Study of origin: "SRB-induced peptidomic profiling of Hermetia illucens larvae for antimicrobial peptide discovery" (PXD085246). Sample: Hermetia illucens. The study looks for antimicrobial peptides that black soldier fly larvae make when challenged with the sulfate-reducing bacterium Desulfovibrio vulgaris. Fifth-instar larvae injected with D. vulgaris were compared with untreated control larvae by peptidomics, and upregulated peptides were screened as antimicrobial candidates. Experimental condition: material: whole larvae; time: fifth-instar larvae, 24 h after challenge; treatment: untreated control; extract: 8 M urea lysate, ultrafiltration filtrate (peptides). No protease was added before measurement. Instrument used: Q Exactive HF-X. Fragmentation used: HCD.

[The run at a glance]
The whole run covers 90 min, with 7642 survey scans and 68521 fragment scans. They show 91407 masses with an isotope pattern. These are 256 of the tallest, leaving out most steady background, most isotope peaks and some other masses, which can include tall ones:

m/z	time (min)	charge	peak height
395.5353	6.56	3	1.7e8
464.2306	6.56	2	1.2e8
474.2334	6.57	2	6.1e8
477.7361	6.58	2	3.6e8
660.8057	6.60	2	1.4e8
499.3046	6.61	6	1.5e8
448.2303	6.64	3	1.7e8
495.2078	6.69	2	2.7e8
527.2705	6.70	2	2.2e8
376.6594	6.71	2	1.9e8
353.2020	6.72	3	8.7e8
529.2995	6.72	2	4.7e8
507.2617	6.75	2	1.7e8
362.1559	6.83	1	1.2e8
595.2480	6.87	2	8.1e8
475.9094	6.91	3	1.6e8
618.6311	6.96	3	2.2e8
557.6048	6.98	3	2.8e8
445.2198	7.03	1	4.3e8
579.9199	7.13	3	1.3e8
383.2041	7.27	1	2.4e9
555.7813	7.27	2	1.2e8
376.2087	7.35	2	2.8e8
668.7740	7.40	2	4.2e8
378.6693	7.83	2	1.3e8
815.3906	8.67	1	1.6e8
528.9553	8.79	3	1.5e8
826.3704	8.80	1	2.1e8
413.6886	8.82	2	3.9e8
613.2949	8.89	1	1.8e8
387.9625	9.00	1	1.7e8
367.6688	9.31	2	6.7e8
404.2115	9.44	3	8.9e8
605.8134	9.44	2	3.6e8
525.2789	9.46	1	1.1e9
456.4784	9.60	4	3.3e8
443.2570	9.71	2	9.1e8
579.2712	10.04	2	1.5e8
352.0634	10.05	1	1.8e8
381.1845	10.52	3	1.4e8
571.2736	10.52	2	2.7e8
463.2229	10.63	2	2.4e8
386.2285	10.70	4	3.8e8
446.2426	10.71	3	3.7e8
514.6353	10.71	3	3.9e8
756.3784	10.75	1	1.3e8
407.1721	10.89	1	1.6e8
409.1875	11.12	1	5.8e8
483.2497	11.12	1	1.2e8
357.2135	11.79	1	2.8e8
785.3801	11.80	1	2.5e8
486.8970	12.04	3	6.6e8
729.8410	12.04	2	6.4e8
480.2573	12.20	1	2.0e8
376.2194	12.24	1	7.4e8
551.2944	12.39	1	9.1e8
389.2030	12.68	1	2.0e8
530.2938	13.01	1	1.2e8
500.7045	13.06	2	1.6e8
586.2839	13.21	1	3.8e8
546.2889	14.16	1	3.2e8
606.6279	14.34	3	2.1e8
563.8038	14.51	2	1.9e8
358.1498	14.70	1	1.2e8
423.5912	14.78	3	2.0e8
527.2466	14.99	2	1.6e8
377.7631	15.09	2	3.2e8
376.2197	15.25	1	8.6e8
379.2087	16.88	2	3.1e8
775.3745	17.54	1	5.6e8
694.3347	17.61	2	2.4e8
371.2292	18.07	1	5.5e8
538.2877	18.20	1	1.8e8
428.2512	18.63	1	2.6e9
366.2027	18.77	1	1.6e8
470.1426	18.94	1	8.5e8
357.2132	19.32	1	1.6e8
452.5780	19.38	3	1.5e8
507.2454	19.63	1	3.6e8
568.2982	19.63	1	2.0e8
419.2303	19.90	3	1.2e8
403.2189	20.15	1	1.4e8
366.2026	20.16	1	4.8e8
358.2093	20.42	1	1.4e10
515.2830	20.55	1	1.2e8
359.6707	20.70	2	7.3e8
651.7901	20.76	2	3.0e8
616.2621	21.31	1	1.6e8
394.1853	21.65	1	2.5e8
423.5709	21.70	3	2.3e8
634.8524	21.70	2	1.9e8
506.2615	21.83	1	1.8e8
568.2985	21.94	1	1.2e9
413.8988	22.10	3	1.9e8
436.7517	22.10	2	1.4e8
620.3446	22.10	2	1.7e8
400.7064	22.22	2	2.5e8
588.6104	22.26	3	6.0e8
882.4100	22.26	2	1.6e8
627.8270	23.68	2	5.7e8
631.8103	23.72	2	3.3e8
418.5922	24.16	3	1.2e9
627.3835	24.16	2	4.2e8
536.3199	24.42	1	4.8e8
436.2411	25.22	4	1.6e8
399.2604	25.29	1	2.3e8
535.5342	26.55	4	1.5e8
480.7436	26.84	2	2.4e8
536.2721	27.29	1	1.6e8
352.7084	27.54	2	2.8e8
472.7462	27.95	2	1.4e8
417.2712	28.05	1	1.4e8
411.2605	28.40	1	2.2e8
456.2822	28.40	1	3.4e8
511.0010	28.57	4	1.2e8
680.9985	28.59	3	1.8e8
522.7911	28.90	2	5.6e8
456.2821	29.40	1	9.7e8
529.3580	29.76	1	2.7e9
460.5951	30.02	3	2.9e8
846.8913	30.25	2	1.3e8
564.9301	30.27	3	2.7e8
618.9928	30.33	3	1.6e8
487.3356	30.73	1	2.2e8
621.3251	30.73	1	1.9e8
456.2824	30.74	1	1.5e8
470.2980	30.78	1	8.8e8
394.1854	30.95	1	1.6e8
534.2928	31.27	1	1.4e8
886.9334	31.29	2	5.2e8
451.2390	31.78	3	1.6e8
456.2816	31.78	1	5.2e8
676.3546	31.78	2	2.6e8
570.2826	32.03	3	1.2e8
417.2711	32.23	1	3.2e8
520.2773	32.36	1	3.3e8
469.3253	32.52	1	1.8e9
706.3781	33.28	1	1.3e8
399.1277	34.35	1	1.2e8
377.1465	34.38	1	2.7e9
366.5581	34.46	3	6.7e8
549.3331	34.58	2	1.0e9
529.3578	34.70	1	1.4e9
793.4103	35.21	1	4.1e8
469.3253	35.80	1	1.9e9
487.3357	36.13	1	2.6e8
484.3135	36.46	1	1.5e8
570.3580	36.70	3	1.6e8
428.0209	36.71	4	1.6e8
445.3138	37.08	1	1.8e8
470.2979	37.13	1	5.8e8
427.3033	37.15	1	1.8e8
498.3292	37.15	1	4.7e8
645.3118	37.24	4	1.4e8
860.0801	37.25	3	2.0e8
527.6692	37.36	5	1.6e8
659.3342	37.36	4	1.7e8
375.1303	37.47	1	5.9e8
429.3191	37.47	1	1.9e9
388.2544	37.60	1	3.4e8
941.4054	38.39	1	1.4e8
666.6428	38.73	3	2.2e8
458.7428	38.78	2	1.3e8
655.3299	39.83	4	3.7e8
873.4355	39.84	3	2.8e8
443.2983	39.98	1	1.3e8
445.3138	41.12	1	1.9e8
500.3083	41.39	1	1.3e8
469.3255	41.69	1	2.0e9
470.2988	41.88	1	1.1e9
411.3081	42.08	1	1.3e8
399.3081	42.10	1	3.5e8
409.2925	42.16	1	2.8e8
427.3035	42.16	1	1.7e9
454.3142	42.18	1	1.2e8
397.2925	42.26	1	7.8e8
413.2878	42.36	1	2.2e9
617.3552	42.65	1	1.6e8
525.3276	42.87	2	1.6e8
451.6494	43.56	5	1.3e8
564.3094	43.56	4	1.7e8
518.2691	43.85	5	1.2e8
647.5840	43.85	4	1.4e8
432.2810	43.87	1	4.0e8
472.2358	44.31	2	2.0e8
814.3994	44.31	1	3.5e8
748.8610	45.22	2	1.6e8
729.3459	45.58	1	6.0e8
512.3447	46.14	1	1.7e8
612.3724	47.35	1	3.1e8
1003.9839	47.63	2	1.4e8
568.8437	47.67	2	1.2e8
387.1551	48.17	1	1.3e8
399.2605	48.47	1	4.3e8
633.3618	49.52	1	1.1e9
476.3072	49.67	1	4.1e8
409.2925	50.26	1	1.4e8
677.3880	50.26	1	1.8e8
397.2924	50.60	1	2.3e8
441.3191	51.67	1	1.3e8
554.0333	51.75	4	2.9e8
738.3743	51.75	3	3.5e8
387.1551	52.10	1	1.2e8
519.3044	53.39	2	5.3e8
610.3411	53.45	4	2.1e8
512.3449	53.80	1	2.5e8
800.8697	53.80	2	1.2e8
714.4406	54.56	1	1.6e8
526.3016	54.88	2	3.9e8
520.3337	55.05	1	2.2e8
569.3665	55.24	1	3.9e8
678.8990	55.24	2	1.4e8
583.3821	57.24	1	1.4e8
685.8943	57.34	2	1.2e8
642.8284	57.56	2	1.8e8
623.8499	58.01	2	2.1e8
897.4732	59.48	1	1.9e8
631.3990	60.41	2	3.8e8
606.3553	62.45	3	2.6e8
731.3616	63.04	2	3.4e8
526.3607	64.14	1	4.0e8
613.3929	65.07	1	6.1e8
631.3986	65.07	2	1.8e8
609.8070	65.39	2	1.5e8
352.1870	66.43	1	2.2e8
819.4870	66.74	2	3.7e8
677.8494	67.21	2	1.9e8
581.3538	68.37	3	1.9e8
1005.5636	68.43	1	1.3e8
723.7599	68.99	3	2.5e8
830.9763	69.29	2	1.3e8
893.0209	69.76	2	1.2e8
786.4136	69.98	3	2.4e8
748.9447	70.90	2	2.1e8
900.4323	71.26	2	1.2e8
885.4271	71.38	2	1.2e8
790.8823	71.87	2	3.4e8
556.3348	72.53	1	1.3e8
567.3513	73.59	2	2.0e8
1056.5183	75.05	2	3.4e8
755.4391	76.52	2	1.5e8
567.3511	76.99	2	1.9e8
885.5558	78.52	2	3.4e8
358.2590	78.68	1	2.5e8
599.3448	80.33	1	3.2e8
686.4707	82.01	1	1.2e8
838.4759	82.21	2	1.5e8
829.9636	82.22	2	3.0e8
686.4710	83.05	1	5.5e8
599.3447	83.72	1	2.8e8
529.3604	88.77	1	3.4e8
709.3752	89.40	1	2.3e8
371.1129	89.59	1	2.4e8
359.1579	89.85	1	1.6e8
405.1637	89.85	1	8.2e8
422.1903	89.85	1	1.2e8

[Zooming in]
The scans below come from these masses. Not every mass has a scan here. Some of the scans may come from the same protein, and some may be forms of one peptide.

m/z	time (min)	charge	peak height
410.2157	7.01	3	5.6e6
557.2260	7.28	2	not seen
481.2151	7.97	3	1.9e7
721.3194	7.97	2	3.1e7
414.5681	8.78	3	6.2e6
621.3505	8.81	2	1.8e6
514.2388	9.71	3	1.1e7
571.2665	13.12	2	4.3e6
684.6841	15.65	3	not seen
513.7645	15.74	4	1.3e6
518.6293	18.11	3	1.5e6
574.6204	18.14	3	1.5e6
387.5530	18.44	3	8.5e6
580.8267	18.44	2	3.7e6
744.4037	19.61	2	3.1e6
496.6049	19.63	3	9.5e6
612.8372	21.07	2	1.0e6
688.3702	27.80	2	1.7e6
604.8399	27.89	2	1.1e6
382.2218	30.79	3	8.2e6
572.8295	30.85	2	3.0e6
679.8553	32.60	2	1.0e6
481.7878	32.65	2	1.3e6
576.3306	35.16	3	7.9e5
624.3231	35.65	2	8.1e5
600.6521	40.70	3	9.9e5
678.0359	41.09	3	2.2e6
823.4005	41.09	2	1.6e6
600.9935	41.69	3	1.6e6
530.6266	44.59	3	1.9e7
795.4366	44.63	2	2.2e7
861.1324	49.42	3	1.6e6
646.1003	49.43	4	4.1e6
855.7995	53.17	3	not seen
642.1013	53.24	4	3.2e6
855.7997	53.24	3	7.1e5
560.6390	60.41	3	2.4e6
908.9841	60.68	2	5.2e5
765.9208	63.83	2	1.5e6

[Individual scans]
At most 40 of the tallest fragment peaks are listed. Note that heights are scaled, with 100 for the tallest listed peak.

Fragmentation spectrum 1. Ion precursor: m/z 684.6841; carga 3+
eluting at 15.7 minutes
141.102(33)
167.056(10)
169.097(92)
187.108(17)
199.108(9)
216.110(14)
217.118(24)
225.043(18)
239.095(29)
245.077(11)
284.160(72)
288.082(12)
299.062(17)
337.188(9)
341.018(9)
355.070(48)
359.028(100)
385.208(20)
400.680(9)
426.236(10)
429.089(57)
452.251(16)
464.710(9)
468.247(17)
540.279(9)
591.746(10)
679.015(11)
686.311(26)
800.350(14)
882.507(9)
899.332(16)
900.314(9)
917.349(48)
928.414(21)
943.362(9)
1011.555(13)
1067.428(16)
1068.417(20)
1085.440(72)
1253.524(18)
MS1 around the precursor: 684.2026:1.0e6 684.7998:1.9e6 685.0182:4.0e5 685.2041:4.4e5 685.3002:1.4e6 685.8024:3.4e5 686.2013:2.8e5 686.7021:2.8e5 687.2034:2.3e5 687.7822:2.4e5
Assignment: (+42.01)-SRTPSDNQLENYKKTTK, probable
Fragment assignments: 686.311 (b6); 928.414 (b8); 800.350 (b7); 1011.555 (y8); 679.015 (precursor-NH3³⁺); 882.507 (y7); 400.680 (b7²⁺); 464.710 (b8²⁺)
Apparently also in the isolation window: GDDEENKEPAPAP (2+), giving 187.108 (y2); 284.160 (y3); 288.082 (b3); 452.251 (y5); 917.349 (b8); 1085.440 (b10); 1253.524 (b12)

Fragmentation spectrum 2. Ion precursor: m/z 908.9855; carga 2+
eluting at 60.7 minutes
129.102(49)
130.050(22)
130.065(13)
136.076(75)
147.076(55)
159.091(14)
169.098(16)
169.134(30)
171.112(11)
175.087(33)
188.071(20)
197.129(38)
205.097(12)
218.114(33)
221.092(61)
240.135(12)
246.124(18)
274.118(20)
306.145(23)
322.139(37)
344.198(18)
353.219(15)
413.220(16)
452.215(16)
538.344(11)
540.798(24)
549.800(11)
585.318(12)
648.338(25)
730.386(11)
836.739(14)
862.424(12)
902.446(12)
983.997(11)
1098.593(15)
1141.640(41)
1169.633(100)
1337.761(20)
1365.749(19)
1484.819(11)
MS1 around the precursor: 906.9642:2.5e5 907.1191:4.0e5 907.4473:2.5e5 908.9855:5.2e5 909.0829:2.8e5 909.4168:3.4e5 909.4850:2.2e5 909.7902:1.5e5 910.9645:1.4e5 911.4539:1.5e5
Assignment: EIYRPAPVTAAPVFSAQ, probable
Fragment assignments: 1169.633 (b11); 136.076 (imm Y); 147.076 (y1); 1141.640 (a11); 197.129 (PV internal); 218.114 (y2); 169.134 (PV-CO internal); 648.338 (y6); 540.798 (b10-H2O²⁺); 306.145 (FSA internal); 130.050 (y1-NH3); 1337.761 (a13); 1365.749 (b13); 344.198 (PVF internal); 169.098 (PA internal); 452.215 (y4); 1098.593 (b10); 240.135 (AAP internal); 585.318 (b11²⁺); 730.386 (b6); 549.800 (b10²⁺)

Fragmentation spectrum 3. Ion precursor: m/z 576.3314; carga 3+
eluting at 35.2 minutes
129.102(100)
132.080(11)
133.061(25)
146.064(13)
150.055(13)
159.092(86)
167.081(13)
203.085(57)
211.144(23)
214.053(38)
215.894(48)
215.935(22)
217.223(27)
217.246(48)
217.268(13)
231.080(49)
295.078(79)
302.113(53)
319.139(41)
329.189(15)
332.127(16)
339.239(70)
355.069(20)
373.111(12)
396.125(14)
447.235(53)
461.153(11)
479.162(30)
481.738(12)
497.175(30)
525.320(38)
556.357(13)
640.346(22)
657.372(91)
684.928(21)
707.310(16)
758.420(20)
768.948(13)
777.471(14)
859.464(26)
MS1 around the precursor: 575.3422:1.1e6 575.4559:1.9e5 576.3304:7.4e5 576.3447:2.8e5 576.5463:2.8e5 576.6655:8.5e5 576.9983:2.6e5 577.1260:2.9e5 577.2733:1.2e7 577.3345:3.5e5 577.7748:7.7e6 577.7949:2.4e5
Assignment: (+42.01)-MNAEKLKRLQAQVR, uncertain
Fragment assignments: 684.928 (y11²⁺); 777.471 (y13²⁺); 556.357 (y9²⁺); 146.064 (a1); 768.948 (y13-NH3²⁺)

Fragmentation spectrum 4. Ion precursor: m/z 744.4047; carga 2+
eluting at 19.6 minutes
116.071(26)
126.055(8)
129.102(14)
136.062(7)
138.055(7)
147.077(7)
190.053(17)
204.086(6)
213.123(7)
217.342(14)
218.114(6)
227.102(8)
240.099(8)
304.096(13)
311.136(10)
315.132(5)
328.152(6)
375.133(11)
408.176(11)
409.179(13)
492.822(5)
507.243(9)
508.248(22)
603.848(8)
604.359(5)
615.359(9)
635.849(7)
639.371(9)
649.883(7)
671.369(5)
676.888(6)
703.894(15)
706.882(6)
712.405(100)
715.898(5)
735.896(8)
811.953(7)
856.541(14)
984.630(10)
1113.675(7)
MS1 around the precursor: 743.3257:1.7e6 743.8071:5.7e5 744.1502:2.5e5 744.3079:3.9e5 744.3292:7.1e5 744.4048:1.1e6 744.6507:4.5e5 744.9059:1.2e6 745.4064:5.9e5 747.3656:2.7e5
Assignment: (+42.01)-M(+15.99)NAEKLKRLQAQ, secure
Fragment assignments: 712.405 (precursor-CH4SO²⁺); 190.053 (b1); 856.541 (y7); 304.096 (b2); 375.133 (b3); 311.136 (b3-CH4SO); 984.630 (y8); 615.359 (y5); 240.099 (b2-CH4SO); 735.896 (precursor-NH3²⁺); 635.849 (b10²⁺); 1113.675 (y9); 649.883 (y11²⁺); 147.077 (y1); 218.114 (y2); 671.369 (b11²⁺); 492.822 (y8²⁺); 315.132 (NAE internal)

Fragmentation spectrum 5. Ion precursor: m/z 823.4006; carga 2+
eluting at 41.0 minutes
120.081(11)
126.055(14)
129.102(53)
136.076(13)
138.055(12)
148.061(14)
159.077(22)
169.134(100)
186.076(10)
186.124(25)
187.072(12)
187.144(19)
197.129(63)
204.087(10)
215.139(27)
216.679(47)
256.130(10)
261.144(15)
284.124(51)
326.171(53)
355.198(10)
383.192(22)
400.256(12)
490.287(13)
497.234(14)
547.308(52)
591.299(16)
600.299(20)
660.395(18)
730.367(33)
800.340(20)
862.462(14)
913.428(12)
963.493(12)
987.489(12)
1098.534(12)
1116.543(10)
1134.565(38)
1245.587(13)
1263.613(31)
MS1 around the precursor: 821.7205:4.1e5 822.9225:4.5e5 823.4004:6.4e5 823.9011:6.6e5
Assignment: DAPVEGNTSDIGKTLE, secure
Fragment assignments: 326.171 (PVE internal); 547.308 (y5); 284.124 (b3); 1134.565 (y11); 730.367 (y14²⁺); 1263.613 (y12); 383.192 (b4); 159.077 (a2); 660.395 (y6); 261.144 (y2); 862.462 (y8); 148.061 (y1); 497.234 (PVEGN internal); 490.287 (y4); 1245.587 (y12-H2O); 400.256 (IGKT internal); 963.493 (y9); 187.072 (b2); 355.198 (a4); 256.130 (a3); 1116.543 (y11-H2O)

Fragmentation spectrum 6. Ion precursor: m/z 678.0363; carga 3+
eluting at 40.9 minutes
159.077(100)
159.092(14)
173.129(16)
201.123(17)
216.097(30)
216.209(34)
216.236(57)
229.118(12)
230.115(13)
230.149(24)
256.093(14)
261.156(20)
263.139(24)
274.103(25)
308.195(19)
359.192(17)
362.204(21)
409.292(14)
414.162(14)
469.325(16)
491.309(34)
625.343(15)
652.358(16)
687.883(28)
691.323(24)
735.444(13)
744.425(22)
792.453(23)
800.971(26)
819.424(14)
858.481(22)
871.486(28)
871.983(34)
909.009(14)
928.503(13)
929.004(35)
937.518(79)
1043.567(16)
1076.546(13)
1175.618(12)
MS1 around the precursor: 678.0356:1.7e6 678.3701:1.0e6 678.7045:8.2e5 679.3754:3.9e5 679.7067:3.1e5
Assignment: SAGTDLLAKVEKKAEETKN, secure
Fragment assignments: 159.077 (b2); 937.518 (y17²⁺); 929.004 (y17-NH3²⁺); 216.097 (b3); 687.883 (y12²⁺); 800.971 (y14²⁺); 274.103 (GTD internal); 691.323 (y6); 230.149 (TK internal); 792.453 (y14-NH3²⁺); 858.481 (y15²⁺); 744.425 (y13²⁺); 362.204 (y3); 261.156 (y2); 201.123 (DL-CO internal); 359.192 (ETK internal); 652.358 (y11²⁺); 625.343 (y17³⁺); 414.162 (b5-H2O); 819.424 (y7); 909.009 (y16²⁺); 256.093 (GTD-H2O internal); 928.503 (y17-H2O²⁺); 230.115 (AGT internal); 1076.546 (y9); 229.118 (DL internal); 1175.618 (y10)

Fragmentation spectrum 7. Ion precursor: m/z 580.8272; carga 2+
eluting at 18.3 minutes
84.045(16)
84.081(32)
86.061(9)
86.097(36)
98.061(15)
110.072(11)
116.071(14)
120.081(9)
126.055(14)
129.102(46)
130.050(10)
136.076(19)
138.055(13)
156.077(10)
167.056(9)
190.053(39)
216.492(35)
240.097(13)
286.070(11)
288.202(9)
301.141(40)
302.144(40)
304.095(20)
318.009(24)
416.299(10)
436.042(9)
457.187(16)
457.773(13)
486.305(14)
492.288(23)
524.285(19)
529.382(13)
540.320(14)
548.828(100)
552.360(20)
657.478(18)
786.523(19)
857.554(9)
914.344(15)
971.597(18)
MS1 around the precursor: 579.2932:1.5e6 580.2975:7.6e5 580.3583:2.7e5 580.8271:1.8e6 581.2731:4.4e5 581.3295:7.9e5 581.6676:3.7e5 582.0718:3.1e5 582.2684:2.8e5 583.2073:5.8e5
Compared with scan 4, this peptide measures about 327.16 Da lighter. Shared peaks include that scan's b1 and b2. Moved by the same mass, divided by the ion's charge: that scan's y5 to 288.202 (y2 here), y7 to 529.382 (y4 here), y8 to 657.478 (y5 here), y9 to 786.523 (y6 here), y11²⁺ to 486.305 (y8²⁺ here).
Assignment: (+42.01)-M(+15.99)NAEKLKRL, secure
Fragment assignments: 548.828 (precursor-CH4SO²⁺); 190.053 (b1); 86.097 (imm L/I); 84.081 (imm K-NH3); 304.095 (b2); 786.523 (y6); 971.597 (y8); 657.478 (y5); 84.045 (imm E-H2O); 486.305 (y8²⁺); 240.097 (b2-CH4SO); 529.382 (y4); 416.299 (y3); 288.202 (y2); 857.554 (y7)

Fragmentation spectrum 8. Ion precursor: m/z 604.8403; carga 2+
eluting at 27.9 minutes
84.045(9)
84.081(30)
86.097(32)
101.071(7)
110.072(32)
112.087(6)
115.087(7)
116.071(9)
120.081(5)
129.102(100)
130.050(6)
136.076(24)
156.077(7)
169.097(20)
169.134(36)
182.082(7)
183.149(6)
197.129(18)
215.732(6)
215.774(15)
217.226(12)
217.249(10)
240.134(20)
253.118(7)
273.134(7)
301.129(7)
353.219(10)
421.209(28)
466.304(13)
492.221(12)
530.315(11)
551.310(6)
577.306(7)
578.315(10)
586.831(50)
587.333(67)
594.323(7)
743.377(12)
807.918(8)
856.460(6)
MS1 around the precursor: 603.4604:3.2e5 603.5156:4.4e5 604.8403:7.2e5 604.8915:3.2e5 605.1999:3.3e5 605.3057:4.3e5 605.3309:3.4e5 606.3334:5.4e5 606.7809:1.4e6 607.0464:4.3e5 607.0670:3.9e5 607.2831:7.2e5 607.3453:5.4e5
Assignment: (-17.03)-QLKIYKSSKM, probable
Fragment assignments: 86.097 (imm L/I); 84.081 (imm K-NH3); 136.076 (imm Y); 197.129 (a2); 466.304 (b4); 743.377 (y6); 530.315 (b9²⁺); 353.219 (b3); 84.045 (a1); 101.071 (imm Q); 856.460 (y7)

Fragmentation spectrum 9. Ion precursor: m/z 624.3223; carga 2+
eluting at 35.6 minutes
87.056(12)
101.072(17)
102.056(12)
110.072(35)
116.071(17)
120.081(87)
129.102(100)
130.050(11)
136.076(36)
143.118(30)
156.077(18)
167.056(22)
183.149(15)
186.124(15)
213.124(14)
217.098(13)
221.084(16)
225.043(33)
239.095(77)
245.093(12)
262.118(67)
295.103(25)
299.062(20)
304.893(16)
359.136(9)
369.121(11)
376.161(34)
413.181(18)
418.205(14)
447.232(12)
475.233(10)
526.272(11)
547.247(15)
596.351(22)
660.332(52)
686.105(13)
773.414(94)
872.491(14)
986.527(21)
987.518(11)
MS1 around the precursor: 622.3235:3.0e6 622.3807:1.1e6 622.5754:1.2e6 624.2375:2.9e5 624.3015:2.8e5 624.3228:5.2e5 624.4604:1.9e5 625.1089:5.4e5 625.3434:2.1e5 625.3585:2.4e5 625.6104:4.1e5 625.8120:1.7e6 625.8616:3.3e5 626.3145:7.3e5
Assignment: FNNVIIERDQ, secure
Fragment assignments: 773.414 (y6); 120.081 (imm F); 262.118 (b2); 660.332 (y5); 376.161 (b3); 101.072 (imm Q); 547.247 (y4); 418.205 (y3); 872.491 (y7); 87.056 (imm N); 245.093 (b2-NH3); 447.232 (a4); 102.056 (imm E); 130.050 (y1-NH3); 475.233 (b4); 359.136 (b3-NH3)

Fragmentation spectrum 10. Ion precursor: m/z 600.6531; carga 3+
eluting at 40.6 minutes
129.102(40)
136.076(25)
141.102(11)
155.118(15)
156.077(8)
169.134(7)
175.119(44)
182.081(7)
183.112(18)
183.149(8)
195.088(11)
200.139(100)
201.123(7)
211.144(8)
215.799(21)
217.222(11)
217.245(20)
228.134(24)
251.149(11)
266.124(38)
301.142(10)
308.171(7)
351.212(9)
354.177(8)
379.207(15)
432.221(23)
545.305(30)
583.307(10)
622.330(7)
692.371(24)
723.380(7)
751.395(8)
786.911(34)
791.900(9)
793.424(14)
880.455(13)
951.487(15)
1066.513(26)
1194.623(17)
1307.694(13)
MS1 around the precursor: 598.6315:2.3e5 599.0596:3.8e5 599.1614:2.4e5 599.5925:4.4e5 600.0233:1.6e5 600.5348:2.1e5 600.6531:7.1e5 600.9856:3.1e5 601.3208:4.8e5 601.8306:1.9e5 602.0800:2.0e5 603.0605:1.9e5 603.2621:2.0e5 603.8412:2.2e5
Assignment: NIAGHLKDASTFIQER, secure
Fragment assignments: 200.139 (a2); 175.119 (y1); 266.124 (AGH internal); 786.911 (y14²⁺); 545.305 (y4); 1066.513 (y9); 228.134 (b2); 692.371 (y5); 432.221 (y3); 1194.623 (y10); 951.487 (y8); 379.207 (IAGH internal); 793.424 (y6); 880.455 (y7); 1307.694 (y11); 195.088 (GH internal); 251.149 (HL internal); 751.395 (y13²⁺); 308.171 (GHL internal)

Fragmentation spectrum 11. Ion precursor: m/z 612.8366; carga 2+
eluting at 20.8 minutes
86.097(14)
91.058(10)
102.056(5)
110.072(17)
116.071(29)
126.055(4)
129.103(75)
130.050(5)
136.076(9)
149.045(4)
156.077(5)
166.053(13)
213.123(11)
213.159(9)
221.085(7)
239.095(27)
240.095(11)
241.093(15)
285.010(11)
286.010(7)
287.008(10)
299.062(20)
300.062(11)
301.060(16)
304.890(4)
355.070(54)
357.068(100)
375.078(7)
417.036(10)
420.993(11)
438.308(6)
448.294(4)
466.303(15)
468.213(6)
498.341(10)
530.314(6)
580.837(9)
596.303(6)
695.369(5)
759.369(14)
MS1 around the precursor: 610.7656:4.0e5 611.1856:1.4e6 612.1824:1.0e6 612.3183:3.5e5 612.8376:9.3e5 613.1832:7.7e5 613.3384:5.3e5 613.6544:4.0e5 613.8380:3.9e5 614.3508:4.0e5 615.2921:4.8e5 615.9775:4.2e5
Relative to scan 8, this peptide measures about 15.99 Da heavier. Recurring here: scan 8's b4 and b9²⁺. Shifted by that mass: scan 8's y6 to 759.369.
Assignment: (-17.03)-QLKIYKSSKM(+15.99), probable
Fragment assignments: 466.303 (b4); 759.369 (y6); 86.097 (imm L/I); 166.053 (y1); 580.837 (precursor-CH4SO²⁺); 136.076 (imm Y); 530.314 (b9²⁺); 468.213 (y4); 438.308 (a4); 596.303 (y5); 102.056 (y1-CH4SO); 695.369 (y6-CH4SO); 448.294 (b4-H2O)

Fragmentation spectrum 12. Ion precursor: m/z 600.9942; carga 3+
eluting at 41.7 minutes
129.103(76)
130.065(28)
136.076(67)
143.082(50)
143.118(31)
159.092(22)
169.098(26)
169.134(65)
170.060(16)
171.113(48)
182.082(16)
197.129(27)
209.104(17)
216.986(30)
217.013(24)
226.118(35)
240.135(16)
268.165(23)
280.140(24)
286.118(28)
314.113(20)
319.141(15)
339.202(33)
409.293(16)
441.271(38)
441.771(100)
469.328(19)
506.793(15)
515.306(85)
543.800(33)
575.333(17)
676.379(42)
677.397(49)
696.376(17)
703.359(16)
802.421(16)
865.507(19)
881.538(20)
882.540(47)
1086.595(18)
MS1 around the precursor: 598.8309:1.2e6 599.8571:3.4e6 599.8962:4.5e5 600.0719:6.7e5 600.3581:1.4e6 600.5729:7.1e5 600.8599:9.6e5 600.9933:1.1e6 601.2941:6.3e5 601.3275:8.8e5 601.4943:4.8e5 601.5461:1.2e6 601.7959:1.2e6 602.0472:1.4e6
Assignment: AAAPVAAYPGHAIVKTTY, uncertain
Fragment assignments: 136.076 (imm Y); 143.082 (b2); 543.800 (y10²⁺); 1086.595 (y10); 696.376 (y13²⁺); 182.082 (y1)

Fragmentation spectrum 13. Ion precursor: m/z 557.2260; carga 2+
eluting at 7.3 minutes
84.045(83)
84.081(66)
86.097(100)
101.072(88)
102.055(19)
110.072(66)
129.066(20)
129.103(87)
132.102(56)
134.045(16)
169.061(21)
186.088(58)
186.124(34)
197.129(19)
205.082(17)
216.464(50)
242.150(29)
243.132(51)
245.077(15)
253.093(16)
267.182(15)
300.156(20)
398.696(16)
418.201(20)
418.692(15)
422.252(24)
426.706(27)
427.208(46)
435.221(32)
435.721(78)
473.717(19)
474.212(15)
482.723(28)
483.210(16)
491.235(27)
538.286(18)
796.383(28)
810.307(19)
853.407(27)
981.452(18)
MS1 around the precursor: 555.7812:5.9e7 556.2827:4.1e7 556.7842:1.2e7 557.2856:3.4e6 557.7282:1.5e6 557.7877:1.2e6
Assignment: DEQGHENVAD, probable
Fragment assignments: 101.072 (imm Q); 84.045 (imm E-H2O); 110.072 (imm H); 418.201 (y4); 810.307 (b7); 102.055 (imm E); 205.082 (y2); 134.045 (y1); 245.077 (b2)

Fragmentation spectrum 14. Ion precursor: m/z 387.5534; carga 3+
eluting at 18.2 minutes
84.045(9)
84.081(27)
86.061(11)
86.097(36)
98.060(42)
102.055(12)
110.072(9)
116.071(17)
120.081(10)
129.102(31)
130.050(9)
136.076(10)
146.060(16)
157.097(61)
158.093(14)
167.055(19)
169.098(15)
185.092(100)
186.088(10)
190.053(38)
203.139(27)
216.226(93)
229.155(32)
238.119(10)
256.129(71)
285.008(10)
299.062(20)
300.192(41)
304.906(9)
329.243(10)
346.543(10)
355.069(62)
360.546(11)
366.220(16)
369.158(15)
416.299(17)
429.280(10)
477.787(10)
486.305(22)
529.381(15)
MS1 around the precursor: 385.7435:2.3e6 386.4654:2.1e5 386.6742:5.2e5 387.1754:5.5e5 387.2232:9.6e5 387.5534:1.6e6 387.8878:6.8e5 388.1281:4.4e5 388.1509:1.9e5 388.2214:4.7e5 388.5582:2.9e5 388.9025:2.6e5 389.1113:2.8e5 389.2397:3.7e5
The same neutral mass as scan 7, at another charge and at about the same time. Shared peaks include scan 7's b1, y3, y4 and y8²⁺.
Assignment: (+42.01)-M(+15.99)NAEKLKRL, secure
Fragment assignments: 190.053 (b1); 86.097 (imm L/I); 84.081 (imm K-NH3); 486.305 (y8²⁺); 416.299 (y3); 366.220 (precursor-CH4SO³⁺); 529.381 (y4); 102.055 (imm E); 429.280 (y7²⁺); 477.787 (y8-NH3²⁺); 329.243 (y5²⁺); 84.045 (imm E-H2O)

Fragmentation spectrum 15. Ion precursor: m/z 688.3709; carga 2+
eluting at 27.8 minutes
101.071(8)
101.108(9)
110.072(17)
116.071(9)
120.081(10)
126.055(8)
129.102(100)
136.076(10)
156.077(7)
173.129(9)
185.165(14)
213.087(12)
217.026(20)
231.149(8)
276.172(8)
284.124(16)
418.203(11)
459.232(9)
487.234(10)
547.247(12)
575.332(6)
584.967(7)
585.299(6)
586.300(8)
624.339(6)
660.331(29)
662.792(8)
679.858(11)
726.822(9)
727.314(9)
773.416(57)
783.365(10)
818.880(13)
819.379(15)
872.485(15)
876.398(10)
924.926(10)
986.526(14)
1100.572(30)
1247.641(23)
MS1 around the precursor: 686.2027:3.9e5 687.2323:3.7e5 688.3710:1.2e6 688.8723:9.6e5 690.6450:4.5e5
Against scan 9, this peptide measures about 128.10 Da heavier. Shared peaks include scan 9's y3, y4, y5, y6 and y7.
Assignment: KFNNVIIERDQ, secure
Fragment assignments: 773.416 (y6); 1100.572 (y9); 660.331 (y5); 1247.641 (y10); 872.485 (y7); 986.526 (y8); 547.247 (y4); 418.203 (y3); 679.858 (precursor-NH3²⁺); 120.081 (imm F); 487.234 (b4-NH3); 101.108 (a1); 276.172 (b2); 101.071 (imm Q); 586.300 (b5-NH3)

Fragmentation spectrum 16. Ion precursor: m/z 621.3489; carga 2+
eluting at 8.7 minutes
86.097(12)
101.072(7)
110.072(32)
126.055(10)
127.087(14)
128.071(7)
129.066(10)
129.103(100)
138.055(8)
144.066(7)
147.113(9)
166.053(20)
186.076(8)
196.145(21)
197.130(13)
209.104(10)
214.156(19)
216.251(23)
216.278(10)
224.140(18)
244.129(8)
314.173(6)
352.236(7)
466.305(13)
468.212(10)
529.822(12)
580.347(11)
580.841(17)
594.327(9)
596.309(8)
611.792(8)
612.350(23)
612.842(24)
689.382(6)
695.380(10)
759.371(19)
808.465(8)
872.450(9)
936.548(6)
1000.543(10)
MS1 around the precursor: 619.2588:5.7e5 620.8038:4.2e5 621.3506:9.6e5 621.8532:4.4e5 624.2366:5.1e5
Compared with scan 11, this peptide measures about 17.02 Da heavier. The peaks in common include scan 11's y1, y4, y5 and y6.
Assignment: QLKIYKSSKM(+15.99), secure
Fragment assignments: 612.842 (precursor-NH3²⁺); 612.350 (precursor-H2O²⁺); 166.053 (y1); 214.156 (a2); 759.371 (y6); 224.140 (b2-H2O); 466.305 (b4-NH3); 529.822 (b9-H2O²⁺); 86.097 (imm L/I); 1000.543 (y8); 468.212 (y4); 872.450 (y7); 596.309 (y5); 352.236 (b3-H2O); 101.072 (a1); 936.548 (y8-CH4SO)

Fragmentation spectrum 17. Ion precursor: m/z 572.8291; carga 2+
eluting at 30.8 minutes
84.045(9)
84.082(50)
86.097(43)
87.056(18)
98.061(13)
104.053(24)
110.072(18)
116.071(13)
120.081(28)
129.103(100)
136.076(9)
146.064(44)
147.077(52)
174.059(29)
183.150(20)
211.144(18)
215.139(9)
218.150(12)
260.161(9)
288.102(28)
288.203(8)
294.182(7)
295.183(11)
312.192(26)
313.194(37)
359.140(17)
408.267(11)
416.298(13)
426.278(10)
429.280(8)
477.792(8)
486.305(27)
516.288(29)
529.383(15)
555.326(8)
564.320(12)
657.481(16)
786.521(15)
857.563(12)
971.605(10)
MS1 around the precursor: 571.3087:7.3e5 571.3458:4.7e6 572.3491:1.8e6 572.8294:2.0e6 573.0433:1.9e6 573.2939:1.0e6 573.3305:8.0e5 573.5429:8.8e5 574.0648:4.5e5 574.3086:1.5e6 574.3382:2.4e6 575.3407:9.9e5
Against scan 14, this peptide measures about 15.99 Da lighter. The peaks in common include scan 14's y3, y4, y7²⁺ and y8²⁺. Shifted by that mass: scan 14's b1 to 174.059.
Assignment: (+42.01)-MNAEKLKRL, secure
Fragment assignments: 84.082 (imm K-NH3); 146.064 (a1); 86.097 (imm L/I); 174.059 (b1); 288.102 (b2); 486.305 (y8²⁺); 104.053 (imm M); 87.056 (imm N); 359.140 (b3); 657.481 (y5); 786.521 (y6); 529.383 (y4); 416.298 (y3); 857.563 (y7); 564.320 (precursor-NH3²⁺); 971.605 (y8); 84.045 (imm E-H2O); 429.280 (y7²⁺); 477.792 (y8-NH3²⁺); 288.203 (y2)

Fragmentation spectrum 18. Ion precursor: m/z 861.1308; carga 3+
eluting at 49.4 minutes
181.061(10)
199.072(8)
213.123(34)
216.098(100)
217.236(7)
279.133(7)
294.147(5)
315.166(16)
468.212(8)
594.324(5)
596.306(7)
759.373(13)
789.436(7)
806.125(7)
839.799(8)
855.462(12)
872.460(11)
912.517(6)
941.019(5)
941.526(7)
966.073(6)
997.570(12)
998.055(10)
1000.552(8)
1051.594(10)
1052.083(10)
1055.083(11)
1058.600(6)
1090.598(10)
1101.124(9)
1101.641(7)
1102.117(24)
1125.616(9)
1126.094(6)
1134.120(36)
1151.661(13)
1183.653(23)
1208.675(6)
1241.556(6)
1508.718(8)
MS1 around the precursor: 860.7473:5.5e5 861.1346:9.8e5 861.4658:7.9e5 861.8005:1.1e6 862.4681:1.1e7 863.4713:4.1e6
Against scan 16, this peptide measures about 1339.69 Da heavier. Recurring here: that scan's y4, y5, y6, y7 and y8.
Assignment: SQVSADLGNRLAQQLKIYKSSKM(+15.99), secure
Fragment assignments: 216.098 (b2); 1134.120 (y20²⁺); 1102.117 (y20-CH4SO²⁺); 1183.653 (y21²⁺); 315.166 (b3); 759.373 (y6); 855.462 (b16²⁺); 997.570 (y17²⁺); 1055.083 (y18²⁺); 872.460 (y7); 1090.598 (y19²⁺); 1125.616 (y20-NH3²⁺); 1101.124 (b20²⁺); 199.072 (b2-NH3); 1000.552 (y8); 839.799 (precursor-CH4SO³⁺); 468.212 (y4); 789.436 (y21³⁺); 941.526 (y16²⁺+i); 596.306 (y5); 1058.600 (y19-CH4SO²⁺); 1208.675 (b22²⁺); 912.517 (y15²⁺); 294.147 (y2); 941.019 (y16²⁺)

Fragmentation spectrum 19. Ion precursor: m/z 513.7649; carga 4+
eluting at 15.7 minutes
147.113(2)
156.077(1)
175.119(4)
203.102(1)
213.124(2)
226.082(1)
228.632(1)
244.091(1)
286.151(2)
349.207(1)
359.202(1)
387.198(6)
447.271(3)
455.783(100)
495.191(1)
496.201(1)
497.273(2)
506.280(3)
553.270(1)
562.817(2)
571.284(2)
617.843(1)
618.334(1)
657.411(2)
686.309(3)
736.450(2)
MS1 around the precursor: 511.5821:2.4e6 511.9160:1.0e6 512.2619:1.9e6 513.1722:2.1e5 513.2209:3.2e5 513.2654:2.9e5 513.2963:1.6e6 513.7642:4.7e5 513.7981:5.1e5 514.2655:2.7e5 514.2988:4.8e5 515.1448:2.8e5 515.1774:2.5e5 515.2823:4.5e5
Assignment: (+42.01)-SRTPSDNQLENYKKTTK, secure
Fragment assignments: 387.198 (b3); 686.309 (b6); 506.280 (y8²⁺); 147.113 (y1); 562.817 (y9²⁺); 286.151 (b2); 571.284 (b5); 497.273 (y8-H2O²⁺); 618.334 (y10-NH3²⁺); 553.270 (b5-H2O); 359.202 (a3); 349.207 (y3); 617.843 (y10-H2O²⁺)

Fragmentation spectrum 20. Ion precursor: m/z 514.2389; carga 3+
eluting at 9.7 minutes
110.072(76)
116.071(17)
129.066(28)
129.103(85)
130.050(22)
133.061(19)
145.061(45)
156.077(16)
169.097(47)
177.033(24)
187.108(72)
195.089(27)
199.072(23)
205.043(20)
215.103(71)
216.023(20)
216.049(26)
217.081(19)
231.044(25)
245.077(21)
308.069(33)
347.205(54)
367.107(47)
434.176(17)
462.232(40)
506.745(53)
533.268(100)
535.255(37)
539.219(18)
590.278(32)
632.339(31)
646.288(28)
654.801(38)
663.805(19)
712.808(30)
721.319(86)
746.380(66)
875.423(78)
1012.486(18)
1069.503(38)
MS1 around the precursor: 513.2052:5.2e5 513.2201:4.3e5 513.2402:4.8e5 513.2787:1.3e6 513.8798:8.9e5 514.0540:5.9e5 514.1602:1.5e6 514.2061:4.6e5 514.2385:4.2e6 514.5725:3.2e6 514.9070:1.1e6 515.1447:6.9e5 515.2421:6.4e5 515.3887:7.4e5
Assignment: VDEQGHENVADRTA, secure
Fragment assignments: 533.268 (y5); 721.319 (y13²⁺); 875.423 (y8); 110.072 (imm H); 187.108 (a2); 215.103 (b2); 746.380 (y7); 347.205 (y3); 506.745 (y9²⁺); 462.232 (y4); 1069.503 (y10); 654.801 (y12-H2O²⁺); 535.255 (y10²⁺); 590.278 (y11-H2O²⁺); 632.339 (y6); 712.808 (y13-NH3²⁺); 195.089 (GH internal); 245.077 (DE internal); 663.805 (y12²⁺); 217.081 (DE-CO internal); 1012.486 (y9)

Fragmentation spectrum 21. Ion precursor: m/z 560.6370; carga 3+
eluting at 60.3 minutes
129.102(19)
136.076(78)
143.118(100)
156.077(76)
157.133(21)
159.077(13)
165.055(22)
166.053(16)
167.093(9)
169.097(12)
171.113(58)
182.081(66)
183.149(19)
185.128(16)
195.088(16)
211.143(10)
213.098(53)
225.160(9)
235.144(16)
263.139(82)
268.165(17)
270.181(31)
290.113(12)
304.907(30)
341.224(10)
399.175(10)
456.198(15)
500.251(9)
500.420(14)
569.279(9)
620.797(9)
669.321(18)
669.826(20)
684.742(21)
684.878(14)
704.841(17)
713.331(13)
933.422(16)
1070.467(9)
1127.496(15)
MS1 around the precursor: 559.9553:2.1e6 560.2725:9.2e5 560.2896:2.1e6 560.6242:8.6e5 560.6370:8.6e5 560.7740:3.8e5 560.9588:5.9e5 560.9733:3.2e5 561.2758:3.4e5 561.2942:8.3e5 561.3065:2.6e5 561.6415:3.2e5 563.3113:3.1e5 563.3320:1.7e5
Assignment: no peptide assigned
Seems to contain ions of: GLVAPLGHGYSGLGWGH (3+), giving 156.077 (y1); 171.113 (b2); 213.098 (y2); 270.181 (b3); 399.175 (y3); 456.198 (y4); 569.279 (y5); 933.422 (y9); 1127.496 (y11)

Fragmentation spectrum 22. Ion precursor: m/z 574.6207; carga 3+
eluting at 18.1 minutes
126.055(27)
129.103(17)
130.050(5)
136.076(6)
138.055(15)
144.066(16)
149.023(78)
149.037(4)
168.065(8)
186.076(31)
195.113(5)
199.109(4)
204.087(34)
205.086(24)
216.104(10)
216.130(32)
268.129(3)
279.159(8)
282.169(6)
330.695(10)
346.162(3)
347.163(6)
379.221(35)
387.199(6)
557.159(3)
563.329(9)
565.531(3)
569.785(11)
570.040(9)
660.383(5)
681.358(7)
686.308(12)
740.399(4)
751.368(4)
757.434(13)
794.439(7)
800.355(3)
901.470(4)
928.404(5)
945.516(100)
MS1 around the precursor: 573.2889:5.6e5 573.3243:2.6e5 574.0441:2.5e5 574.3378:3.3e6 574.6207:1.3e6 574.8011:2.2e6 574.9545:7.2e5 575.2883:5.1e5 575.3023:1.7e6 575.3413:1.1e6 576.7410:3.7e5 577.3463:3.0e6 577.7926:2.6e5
Relative to scan 1, the neutral mass is about 330.19 Da lighter. Recurring here: that scan's b6, b7 and b8. Shifted by that mass: that scan's y8 to 681.358 (y5 here).
Assignment: (+42.01)-SRTPSDNQLENYKK, probable
Fragment assignments: 129.103 (y1-H2O); 686.308 (b6); 681.358 (y5); 794.439 (y6); 387.199 (b3); 136.076 (imm Y); 928.404 (b8); 130.050 (b1); 800.355 (b7)

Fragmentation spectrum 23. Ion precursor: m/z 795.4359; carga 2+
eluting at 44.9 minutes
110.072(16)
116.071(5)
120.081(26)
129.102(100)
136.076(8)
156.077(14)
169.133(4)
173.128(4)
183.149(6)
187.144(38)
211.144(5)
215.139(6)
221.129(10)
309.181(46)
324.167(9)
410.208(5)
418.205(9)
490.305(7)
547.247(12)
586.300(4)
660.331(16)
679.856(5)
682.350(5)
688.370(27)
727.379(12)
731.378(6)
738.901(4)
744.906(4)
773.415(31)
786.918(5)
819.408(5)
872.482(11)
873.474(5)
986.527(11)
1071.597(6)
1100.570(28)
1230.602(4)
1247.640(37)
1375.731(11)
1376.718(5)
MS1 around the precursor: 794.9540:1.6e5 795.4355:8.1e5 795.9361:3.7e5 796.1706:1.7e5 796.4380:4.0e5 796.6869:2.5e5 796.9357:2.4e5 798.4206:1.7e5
Compared with scan 15, this peptide measures about 214.13 Da heavier. Recurring here: scan 15's y3, y4, y5, y6, y7, y8, y9 and y10. Shifted by that mass: scan 15's b2 to 490.305 (b4 here).
Assignment: TIKFNNVIIERDQ, secure
Fragment assignments: 187.144 (a2); 1247.640 (y10); 773.415 (y6); 1100.570 (y9); 688.370 (y11²⁺); 120.081 (imm F); 660.331 (y5); 547.247 (y4); 1375.731 (y11); 986.527 (y8); 872.482 (y7); 418.205 (y3); 490.305 (b4); 215.139 (b2); 786.918 (precursor-NH3²⁺); 679.856 (y11-NH3²⁺); 744.906 (y12²⁺); 1230.602 (y10-NH3)

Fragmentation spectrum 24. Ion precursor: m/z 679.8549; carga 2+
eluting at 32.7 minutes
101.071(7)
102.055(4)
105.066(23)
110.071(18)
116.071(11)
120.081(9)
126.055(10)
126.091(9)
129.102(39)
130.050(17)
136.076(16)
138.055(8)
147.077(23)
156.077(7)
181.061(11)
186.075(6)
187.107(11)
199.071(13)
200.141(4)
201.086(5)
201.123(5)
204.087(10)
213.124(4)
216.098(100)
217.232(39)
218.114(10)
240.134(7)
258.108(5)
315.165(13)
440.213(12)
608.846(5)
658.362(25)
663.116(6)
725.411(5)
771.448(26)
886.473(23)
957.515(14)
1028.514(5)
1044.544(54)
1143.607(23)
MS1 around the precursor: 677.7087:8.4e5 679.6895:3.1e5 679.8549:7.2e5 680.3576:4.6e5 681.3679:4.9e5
Assignment: SQVSADLGNRLAQ, secure
Fragment assignments: 216.098 (b2); 1044.544 (y10); 771.448 (y7); 658.362 (y6); 147.077 (y1); 886.473 (y8); 1143.607 (y11); 130.050 (y1-NH3); 957.515 (y9); 199.071 (b2-NH3); 315.165 (b3); 187.107 (VS internal); 218.114 (y2); 101.071 (imm Q); 201.086 (y2-NH3); 1028.514 (b10)

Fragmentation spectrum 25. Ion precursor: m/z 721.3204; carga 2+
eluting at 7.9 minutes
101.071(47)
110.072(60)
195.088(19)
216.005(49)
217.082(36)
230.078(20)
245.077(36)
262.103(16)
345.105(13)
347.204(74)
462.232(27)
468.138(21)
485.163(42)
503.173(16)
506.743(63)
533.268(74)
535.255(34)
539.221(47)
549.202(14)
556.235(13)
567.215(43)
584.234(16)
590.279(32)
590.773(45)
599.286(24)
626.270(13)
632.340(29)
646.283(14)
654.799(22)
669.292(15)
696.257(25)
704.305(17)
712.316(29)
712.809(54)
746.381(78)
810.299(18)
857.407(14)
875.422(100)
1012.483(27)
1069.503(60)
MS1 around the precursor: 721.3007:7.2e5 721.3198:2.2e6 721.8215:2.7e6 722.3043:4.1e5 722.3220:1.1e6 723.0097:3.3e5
Compared with scan 20, the neutral mass is about 99.07 Da lighter. Recurring here: that scan's y5, y6, y7, y8, y9, y9²⁺, y10 and y10²⁺.
Assignment: DEQGHENVADRTA, secure
Fragment assignments: 875.422 (y8); 746.381 (y7); 533.268 (y5); 347.204 (y3); 506.743 (y9²⁺); 110.072 (imm H); 1069.503 (y10); 712.809 (precursor-NH3²⁺); 539.221 (b10-H2O²⁺); 101.071 (imm Q); 590.773 (y11-NH3²⁺); 567.215 (b5); 217.082 (a2); 245.077 (b2); 535.255 (y10²⁺); 590.279 (y11-H2O²⁺); 712.316 (precursor-H2O²⁺); 632.340 (y6); 462.232 (y4); 1012.483 (y9); 696.257 (b6); 599.286 (y11²⁺); 654.799 (y12-H2O²⁺); 195.088 (GH internal); 810.299 (b7); 857.407 (y8-H2O); 549.202 (b5-H2O); 626.270 (b11²⁺)

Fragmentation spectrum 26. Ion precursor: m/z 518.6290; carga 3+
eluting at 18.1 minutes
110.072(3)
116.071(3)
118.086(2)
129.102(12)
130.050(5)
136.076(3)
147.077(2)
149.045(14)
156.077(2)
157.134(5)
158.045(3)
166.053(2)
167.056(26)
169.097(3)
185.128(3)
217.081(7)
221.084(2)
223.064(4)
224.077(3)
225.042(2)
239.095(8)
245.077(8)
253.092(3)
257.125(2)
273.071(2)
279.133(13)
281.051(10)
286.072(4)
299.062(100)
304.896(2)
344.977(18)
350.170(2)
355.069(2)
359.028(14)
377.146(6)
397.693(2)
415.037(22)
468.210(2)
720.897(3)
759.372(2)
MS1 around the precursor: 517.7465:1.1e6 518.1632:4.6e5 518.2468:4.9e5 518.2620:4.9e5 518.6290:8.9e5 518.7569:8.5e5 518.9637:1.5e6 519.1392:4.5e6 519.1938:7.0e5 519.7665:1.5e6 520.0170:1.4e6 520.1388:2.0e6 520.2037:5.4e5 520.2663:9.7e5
Compared with scan 16, the neutral mass is about 312.18 Da heavier. Recurring here: scan 16's y1, y4 and y6.
Assignment: LAQQLKIYKSSKM(+15.99), favoured
Fragment assignments: 157.134 (a2); 136.076 (imm Y); 720.897 (y12²⁺); 185.128 (b2); 166.053 (y1); 759.372 (y6); 468.210 (y4)

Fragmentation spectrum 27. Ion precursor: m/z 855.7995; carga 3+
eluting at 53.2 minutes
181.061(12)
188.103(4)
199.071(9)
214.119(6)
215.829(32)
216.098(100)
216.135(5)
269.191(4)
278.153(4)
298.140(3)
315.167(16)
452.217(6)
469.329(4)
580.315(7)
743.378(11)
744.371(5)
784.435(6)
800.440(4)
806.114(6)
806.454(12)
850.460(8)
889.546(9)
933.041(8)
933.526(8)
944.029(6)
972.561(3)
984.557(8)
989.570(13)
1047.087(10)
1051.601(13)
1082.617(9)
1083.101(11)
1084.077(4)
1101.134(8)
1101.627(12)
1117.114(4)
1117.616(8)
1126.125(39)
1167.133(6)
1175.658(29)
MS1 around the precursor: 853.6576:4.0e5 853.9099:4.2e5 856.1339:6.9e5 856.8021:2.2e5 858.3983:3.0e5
Against scan 18, this peptide measures about 15.99 Da lighter. Recurring here: scan 18's b2 and b3. Moved by the same mass: scan 18's y2 to 278.153, y4 to 452.217, y5 to 580.315, y6 to 743.378, y8 to 984.557.
Assignment: SQVSADLGNRLAQQLKIYKSSKM, secure
Fragment assignments: 216.098 (b2); 1126.125 (y20²⁺); 1175.658 (y21²⁺); 315.167 (b3); 989.570 (y17²⁺); 743.378 (y6); 1047.087 (y18²⁺); 199.071 (b2-NH3); 1082.617 (y19²⁺); 984.557 (y8); 933.041 (y16²⁺); 1117.616 (y20-NH3²⁺); 580.315 (y5); 1167.133 (y21-NH3²⁺); 452.217 (y4); 216.135 (KS internal); 188.103 (a2); 278.153 (y2); 1117.114 (y20-H2O²⁺); 298.140 (b3-NH3)

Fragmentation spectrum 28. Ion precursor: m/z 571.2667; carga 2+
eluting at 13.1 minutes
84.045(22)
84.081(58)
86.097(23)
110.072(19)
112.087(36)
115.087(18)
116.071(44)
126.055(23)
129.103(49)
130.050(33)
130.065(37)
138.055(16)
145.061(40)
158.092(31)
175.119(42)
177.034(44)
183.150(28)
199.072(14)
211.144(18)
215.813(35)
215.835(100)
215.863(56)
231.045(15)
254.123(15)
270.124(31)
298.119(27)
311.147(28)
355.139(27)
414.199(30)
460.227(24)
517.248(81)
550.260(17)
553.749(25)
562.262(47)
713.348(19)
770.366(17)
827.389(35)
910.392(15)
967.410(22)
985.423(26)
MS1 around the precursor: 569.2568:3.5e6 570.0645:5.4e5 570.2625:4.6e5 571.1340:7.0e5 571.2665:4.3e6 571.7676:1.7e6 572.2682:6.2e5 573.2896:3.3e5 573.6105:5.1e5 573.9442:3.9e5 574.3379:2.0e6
Assignment: (-17.03)-QWGGGRGGGGGGR, secure
Fragment assignments: 517.248 (y7); 562.262 (precursor-H2O²⁺); 175.119 (y1); 112.087 (imm R-NH3); 827.389 (y11-NH3); 158.092 (y1-NH3); 270.124 (a2); 414.199 (y11-NH3²⁺); 355.139 (b3); 298.119 (b2); 460.227 (y6); 84.045 (a1); 967.410 (b12); 713.348 (y9-NH3); 770.366 (y10-NH3); 910.392 (b11)

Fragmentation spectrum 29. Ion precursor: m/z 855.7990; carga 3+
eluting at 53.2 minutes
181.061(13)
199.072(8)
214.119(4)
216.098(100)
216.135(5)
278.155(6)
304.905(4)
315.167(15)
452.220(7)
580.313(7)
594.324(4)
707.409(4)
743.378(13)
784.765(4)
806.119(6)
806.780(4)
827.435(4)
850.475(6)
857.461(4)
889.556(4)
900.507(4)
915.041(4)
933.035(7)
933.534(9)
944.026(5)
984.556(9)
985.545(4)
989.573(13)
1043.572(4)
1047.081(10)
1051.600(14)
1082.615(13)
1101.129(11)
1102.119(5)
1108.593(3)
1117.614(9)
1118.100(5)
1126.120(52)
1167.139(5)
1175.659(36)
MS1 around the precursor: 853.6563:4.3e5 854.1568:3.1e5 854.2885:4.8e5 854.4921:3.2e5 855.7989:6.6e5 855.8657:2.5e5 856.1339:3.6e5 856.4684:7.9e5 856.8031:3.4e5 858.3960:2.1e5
Same precursor as scan 27 and at about the same time. Recurring here: that scan's y6, y8, y16²⁺, y17²⁺, y18²⁺, y19²⁺, y20²⁺ and y21²⁺.
Assignment: SQVSADLGNRLAQQLKIYKSSKM, secure
Fragment assignments: 216.098 (b2); 1126.120 (y20²⁺); 1175.659 (y21²⁺); 315.167 (b3); 989.573 (y17²⁺); 743.378 (y6); 1082.615 (y19²⁺); 1047.081 (y18²⁺); 933.534 (y16²⁺+i); 984.556 (y8); 1117.614 (y20-NH3²⁺); 199.072 (b2-NH3); 933.035 (y16²⁺); 452.220 (y4); 580.313 (y5); 278.155 (y2); 216.135 (KS internal); 1167.139 (y21-NH3²⁺)

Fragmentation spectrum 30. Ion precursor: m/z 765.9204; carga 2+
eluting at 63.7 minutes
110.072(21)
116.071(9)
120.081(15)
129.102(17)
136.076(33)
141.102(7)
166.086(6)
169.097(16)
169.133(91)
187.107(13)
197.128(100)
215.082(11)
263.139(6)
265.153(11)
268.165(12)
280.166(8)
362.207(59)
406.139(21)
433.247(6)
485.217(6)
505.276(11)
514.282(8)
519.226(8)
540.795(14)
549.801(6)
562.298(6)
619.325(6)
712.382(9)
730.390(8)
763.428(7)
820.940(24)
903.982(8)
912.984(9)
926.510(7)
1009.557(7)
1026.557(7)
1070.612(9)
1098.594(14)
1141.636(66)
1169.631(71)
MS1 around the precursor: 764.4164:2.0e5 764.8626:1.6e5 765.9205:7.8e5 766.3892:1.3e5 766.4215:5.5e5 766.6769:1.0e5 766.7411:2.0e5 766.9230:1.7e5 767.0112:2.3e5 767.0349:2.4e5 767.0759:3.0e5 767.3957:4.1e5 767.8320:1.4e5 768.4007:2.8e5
Relative to scan 2, this peptide measures about 286.13 Da lighter. The peaks in common include scan 2's b6, b10, b10²⁺ and b11. Shifted by that mass: scan 2's y4 to 166.086 (y1 here), y6 to 362.207 (y3 here).
Assignment: EIYRPAPVTAAPVF, secure
Fragment assignments: 1169.631 (b11); 1141.636 (a11); 362.207 (y3); 136.076 (imm Y); 120.081 (imm F); 1098.594 (b10); 540.795 (b10-H2O²⁺); 268.165 (APV internal); 265.153 (y2); 505.276 (b9-H2O²⁺); 712.382 (b6-H2O); 514.282 (b9²⁺); 730.390 (b6); 926.510 (b8); 562.298 (b4); 549.801 (b10²⁺); 433.247 (y4); 166.086 (y1)

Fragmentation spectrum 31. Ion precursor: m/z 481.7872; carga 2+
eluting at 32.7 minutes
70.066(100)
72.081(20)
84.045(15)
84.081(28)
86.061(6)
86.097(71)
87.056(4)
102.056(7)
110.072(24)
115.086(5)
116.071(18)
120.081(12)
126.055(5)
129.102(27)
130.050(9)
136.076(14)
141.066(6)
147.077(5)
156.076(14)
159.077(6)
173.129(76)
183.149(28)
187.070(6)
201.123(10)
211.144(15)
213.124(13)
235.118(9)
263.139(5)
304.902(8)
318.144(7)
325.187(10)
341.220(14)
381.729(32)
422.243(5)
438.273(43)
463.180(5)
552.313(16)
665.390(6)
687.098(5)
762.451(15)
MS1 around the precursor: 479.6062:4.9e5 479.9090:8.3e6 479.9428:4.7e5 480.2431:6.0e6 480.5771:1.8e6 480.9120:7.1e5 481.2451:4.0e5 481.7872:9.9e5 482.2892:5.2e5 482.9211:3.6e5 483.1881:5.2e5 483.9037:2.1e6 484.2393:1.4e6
Assignment: SLPINPPPK, secure
Fragment assignments: 70.066 (imm P); 173.129 (a2); 86.097 (imm L/I); 438.273 (y4); 381.729 (y7²⁺); 84.081 (imm K-NH3); 183.149 (LP-CO internal); 129.102 (y1-H2O); 552.313 (y5); 762.451 (y7); 211.144 (LP internal); 341.220 (y3); 201.123 (b2); 325.187 (PIN internal); 665.390 (y6); 87.056 (imm N)

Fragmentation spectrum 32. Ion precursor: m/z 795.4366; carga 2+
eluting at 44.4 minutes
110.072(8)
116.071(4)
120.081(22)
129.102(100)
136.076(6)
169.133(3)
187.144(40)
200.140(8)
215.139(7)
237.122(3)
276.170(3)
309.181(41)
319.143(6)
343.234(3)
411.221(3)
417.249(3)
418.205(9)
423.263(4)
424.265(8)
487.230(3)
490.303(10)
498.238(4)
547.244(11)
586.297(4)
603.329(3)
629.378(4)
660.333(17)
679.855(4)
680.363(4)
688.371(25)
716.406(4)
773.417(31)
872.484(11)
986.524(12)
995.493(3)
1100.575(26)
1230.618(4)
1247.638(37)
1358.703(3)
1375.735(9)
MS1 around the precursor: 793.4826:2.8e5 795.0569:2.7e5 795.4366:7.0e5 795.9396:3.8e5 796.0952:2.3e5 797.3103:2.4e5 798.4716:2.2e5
Same precursor as scan 23. Recurring here: scan 23's y5, y6, y7, y8, y9, y10, y11 and y11²⁺.
Assignment: TIKFNNVIIERDQ, secure
Fragment assignments: 187.144 (a2); 1247.638 (y10); 773.417 (y6); 1100.575 (y9); 688.371 (y11²⁺); 120.081 (imm F); 660.333 (y5); 986.524 (y8); 872.484 (y7); 547.244 (y4); 490.303 (b4); 1375.735 (y11); 418.205 (y3); 215.139 (b2); 1230.618 (y10-NH3); 680.363 (y11-NH3²⁺+i); 679.855 (y11-NH3²⁺); 343.234 (b3); 1358.703 (y11-NH3); 276.170 (KF internal)

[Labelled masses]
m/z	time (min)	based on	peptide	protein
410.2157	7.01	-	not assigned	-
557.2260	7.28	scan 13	DEQGHENVAD	Uncharacterized protein (A0A7R8UA56)
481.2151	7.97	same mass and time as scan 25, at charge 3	DEQGHENVADRTA	Uncharacterized protein (A0A7R8UA56)
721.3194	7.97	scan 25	DEQGHENVADRTA	Uncharacterized protein (A0A7R8UA56)
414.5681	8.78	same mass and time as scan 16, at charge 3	QLKIYKSSKM(+15.99)	Catalase (A0A7R8UKG1)
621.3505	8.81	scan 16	QLKIYKSSKM(+15.99)	Catalase (A0A7R8UKG1)
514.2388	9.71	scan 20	VDEQGHENVADRTA	Uncharacterized protein (A0A7R8UA56)
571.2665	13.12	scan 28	(-17.03)-QWGGGRGGGGGGR	Uncharacterized protein (A0A7R8UA56)
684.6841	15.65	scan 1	(+42.01)-SRTPSDNQLENYKKTTK	Catalase (A0A7R8UKG1)
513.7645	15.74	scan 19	(+42.01)-SRTPSDNQLENYKKTTK	Catalase (A0A7R8UKG1)
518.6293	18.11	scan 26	LAQQLKIYKSSKM(+15.99) (uncertain)	Catalase (A0A7R8UKG1), if the peptide is right
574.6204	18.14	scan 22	(+42.01)-SRTPSDNQLENYKK	Catalase (A0A7R8UKG1)
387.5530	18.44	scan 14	(+42.01)-M(+15.99)NAEKLKRL	Transcription factor BTF3 (A0A7R8V2N4)
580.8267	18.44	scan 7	(+42.01)-M(+15.99)NAEKLKRL	Transcription factor BTF3 (A0A7R8V2N4)
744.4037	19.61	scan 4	(+42.01)-M(+15.99)NAEKLKRLQAQ	Transcription factor BTF3 (A0A7R8V2N4)
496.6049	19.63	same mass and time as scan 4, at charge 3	(+42.01)-M(+15.99)NAEKLKRLQAQ	Transcription factor BTF3 (A0A7R8V2N4)
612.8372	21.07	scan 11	(-17.03)-QLKIYKSSKM(+15.99)	Catalase (A0A7R8UKG1)
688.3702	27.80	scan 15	KFNNVIIERDQ	Tyrosinase copper-binding domain-containing protein (A0A7R8YMN8)
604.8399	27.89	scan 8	(-17.03)-QLKIYKSSKM	Catalase (A0A7R8UKG1)
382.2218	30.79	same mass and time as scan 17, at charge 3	(+42.01)-MNAEKLKRL	Transcription factor BTF3 (A0A7R8V2N4)
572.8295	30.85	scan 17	(+42.01)-MNAEKLKRL	Transcription factor BTF3 (A0A7R8V2N4)
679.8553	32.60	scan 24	SQVSADLGNRLAQ	Catalase (A0A7R8UKG1)
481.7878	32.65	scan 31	SLPINPPPK	Peptidase S1 domain-containing protein (A0A7R8YKR5)
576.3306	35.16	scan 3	(+42.01)-MNAEKLKRLQAQVR (only a guess)	Transcription factor BTF3 (A0A7R8V2N4), if the peptide is right
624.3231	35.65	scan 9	FNNVIIERDQ	Tyrosinase copper-binding domain-containing protein (A0A7R8YMN8)
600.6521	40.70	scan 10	NIAGHLKDASTFIQER	Catalase (A0A7R8UKG1)
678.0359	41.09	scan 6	SAGTDLLAKVEKKAEETKN	Uncharacterized protein (A0A7R8YVS0)
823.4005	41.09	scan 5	DAPVEGNTSDIGKTLE	Uncharacterized protein (A0A7R8YVS0)
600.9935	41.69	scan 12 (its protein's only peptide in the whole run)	AAAPVAAYPGHAIVKTTY (uncertain)	Larval cuticle protein A2B (A0A7R8UNM5), if the peptide is right (rests on one peptide)
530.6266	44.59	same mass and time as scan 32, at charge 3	TIKFNNVIIERDQ	Tyrosinase copper-binding domain-containing protein (A0A7R8YMN8)
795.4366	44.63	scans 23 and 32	TIKFNNVIIERDQ	Tyrosinase copper-binding domain-containing protein (A0A7R8YMN8)
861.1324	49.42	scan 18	SQVSADLGNRLAQQLKIYKSSKM(+15.99)	Catalase (A0A7R8UKG1)
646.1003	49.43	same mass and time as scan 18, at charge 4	SQVSADLGNRLAQQLKIYKSSKM(+15.99)	Catalase (A0A7R8UKG1)
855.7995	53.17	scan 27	SQVSADLGNRLAQQLKIYKSSKM	Catalase (A0A7R8UKG1)
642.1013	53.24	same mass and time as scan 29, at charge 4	SQVSADLGNRLAQQLKIYKSSKM	Catalase (A0A7R8UKG1)
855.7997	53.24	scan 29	SQVSADLGNRLAQQLKIYKSSKM	Catalase (A0A7R8UKG1)
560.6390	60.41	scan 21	not assigned	-
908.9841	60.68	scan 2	EIYRPAPVTAAPVFSAQ	Peptidase S1 domain-containing protein (A0A7R8YKR5)
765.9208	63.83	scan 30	EIYRPAPVTAAPVF	Peptidase S1 domain-containing protein (A0A7R8YKR5)

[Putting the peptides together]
- Scans 1, 8, 10, 11, 16, 18, 19, 22, 24, 27 and 29: 6 peptides of Catalase (HERILL_LOCUS5383, A0A7R8UKG1). These scans cover residues 2-18, 462-477 and 483-505 of its 505 residues. Scan 26 may belong here too.
- Scans 2, 30 and 31: 3 peptides of Peptidase S1 domain-containing protein (HERILL_LOCUS98, A0A7R8YKR5). These scans cover residues 238-246 and 369-385 of its 648 residues.
- Scans 4, 7, 14 and 17: 2 peptides of Transcription factor BTF3 (HERILL_LOCUS14115, A0A7R8V2N4). These scans cover residues 1-12 of its 1281 residues. Scan 3 may belong here too.
- Scans 5 and 6: 2 peptides of Uncharacterized protein (HERILL_LOCUS10317, A0A7R8YVS0). These scans cover residues 26-41 and 76-94 of its 94 residues.
- Scans 9, 15, 23 and 32: 3 peptides of Tyrosinase copper-binding domain-containing protein (HERILL_LOCUS967, A0A7R8YMN8). These scans cover residues 674-686 of its 686 residues.
- Scans 13, 20, 25 and 28: 4 peptides of Uncharacterized protein (HERILL_LOCUS155, A0A7R8UA56). These scans cover residues 39-52 and 54-66 of its 112 residues.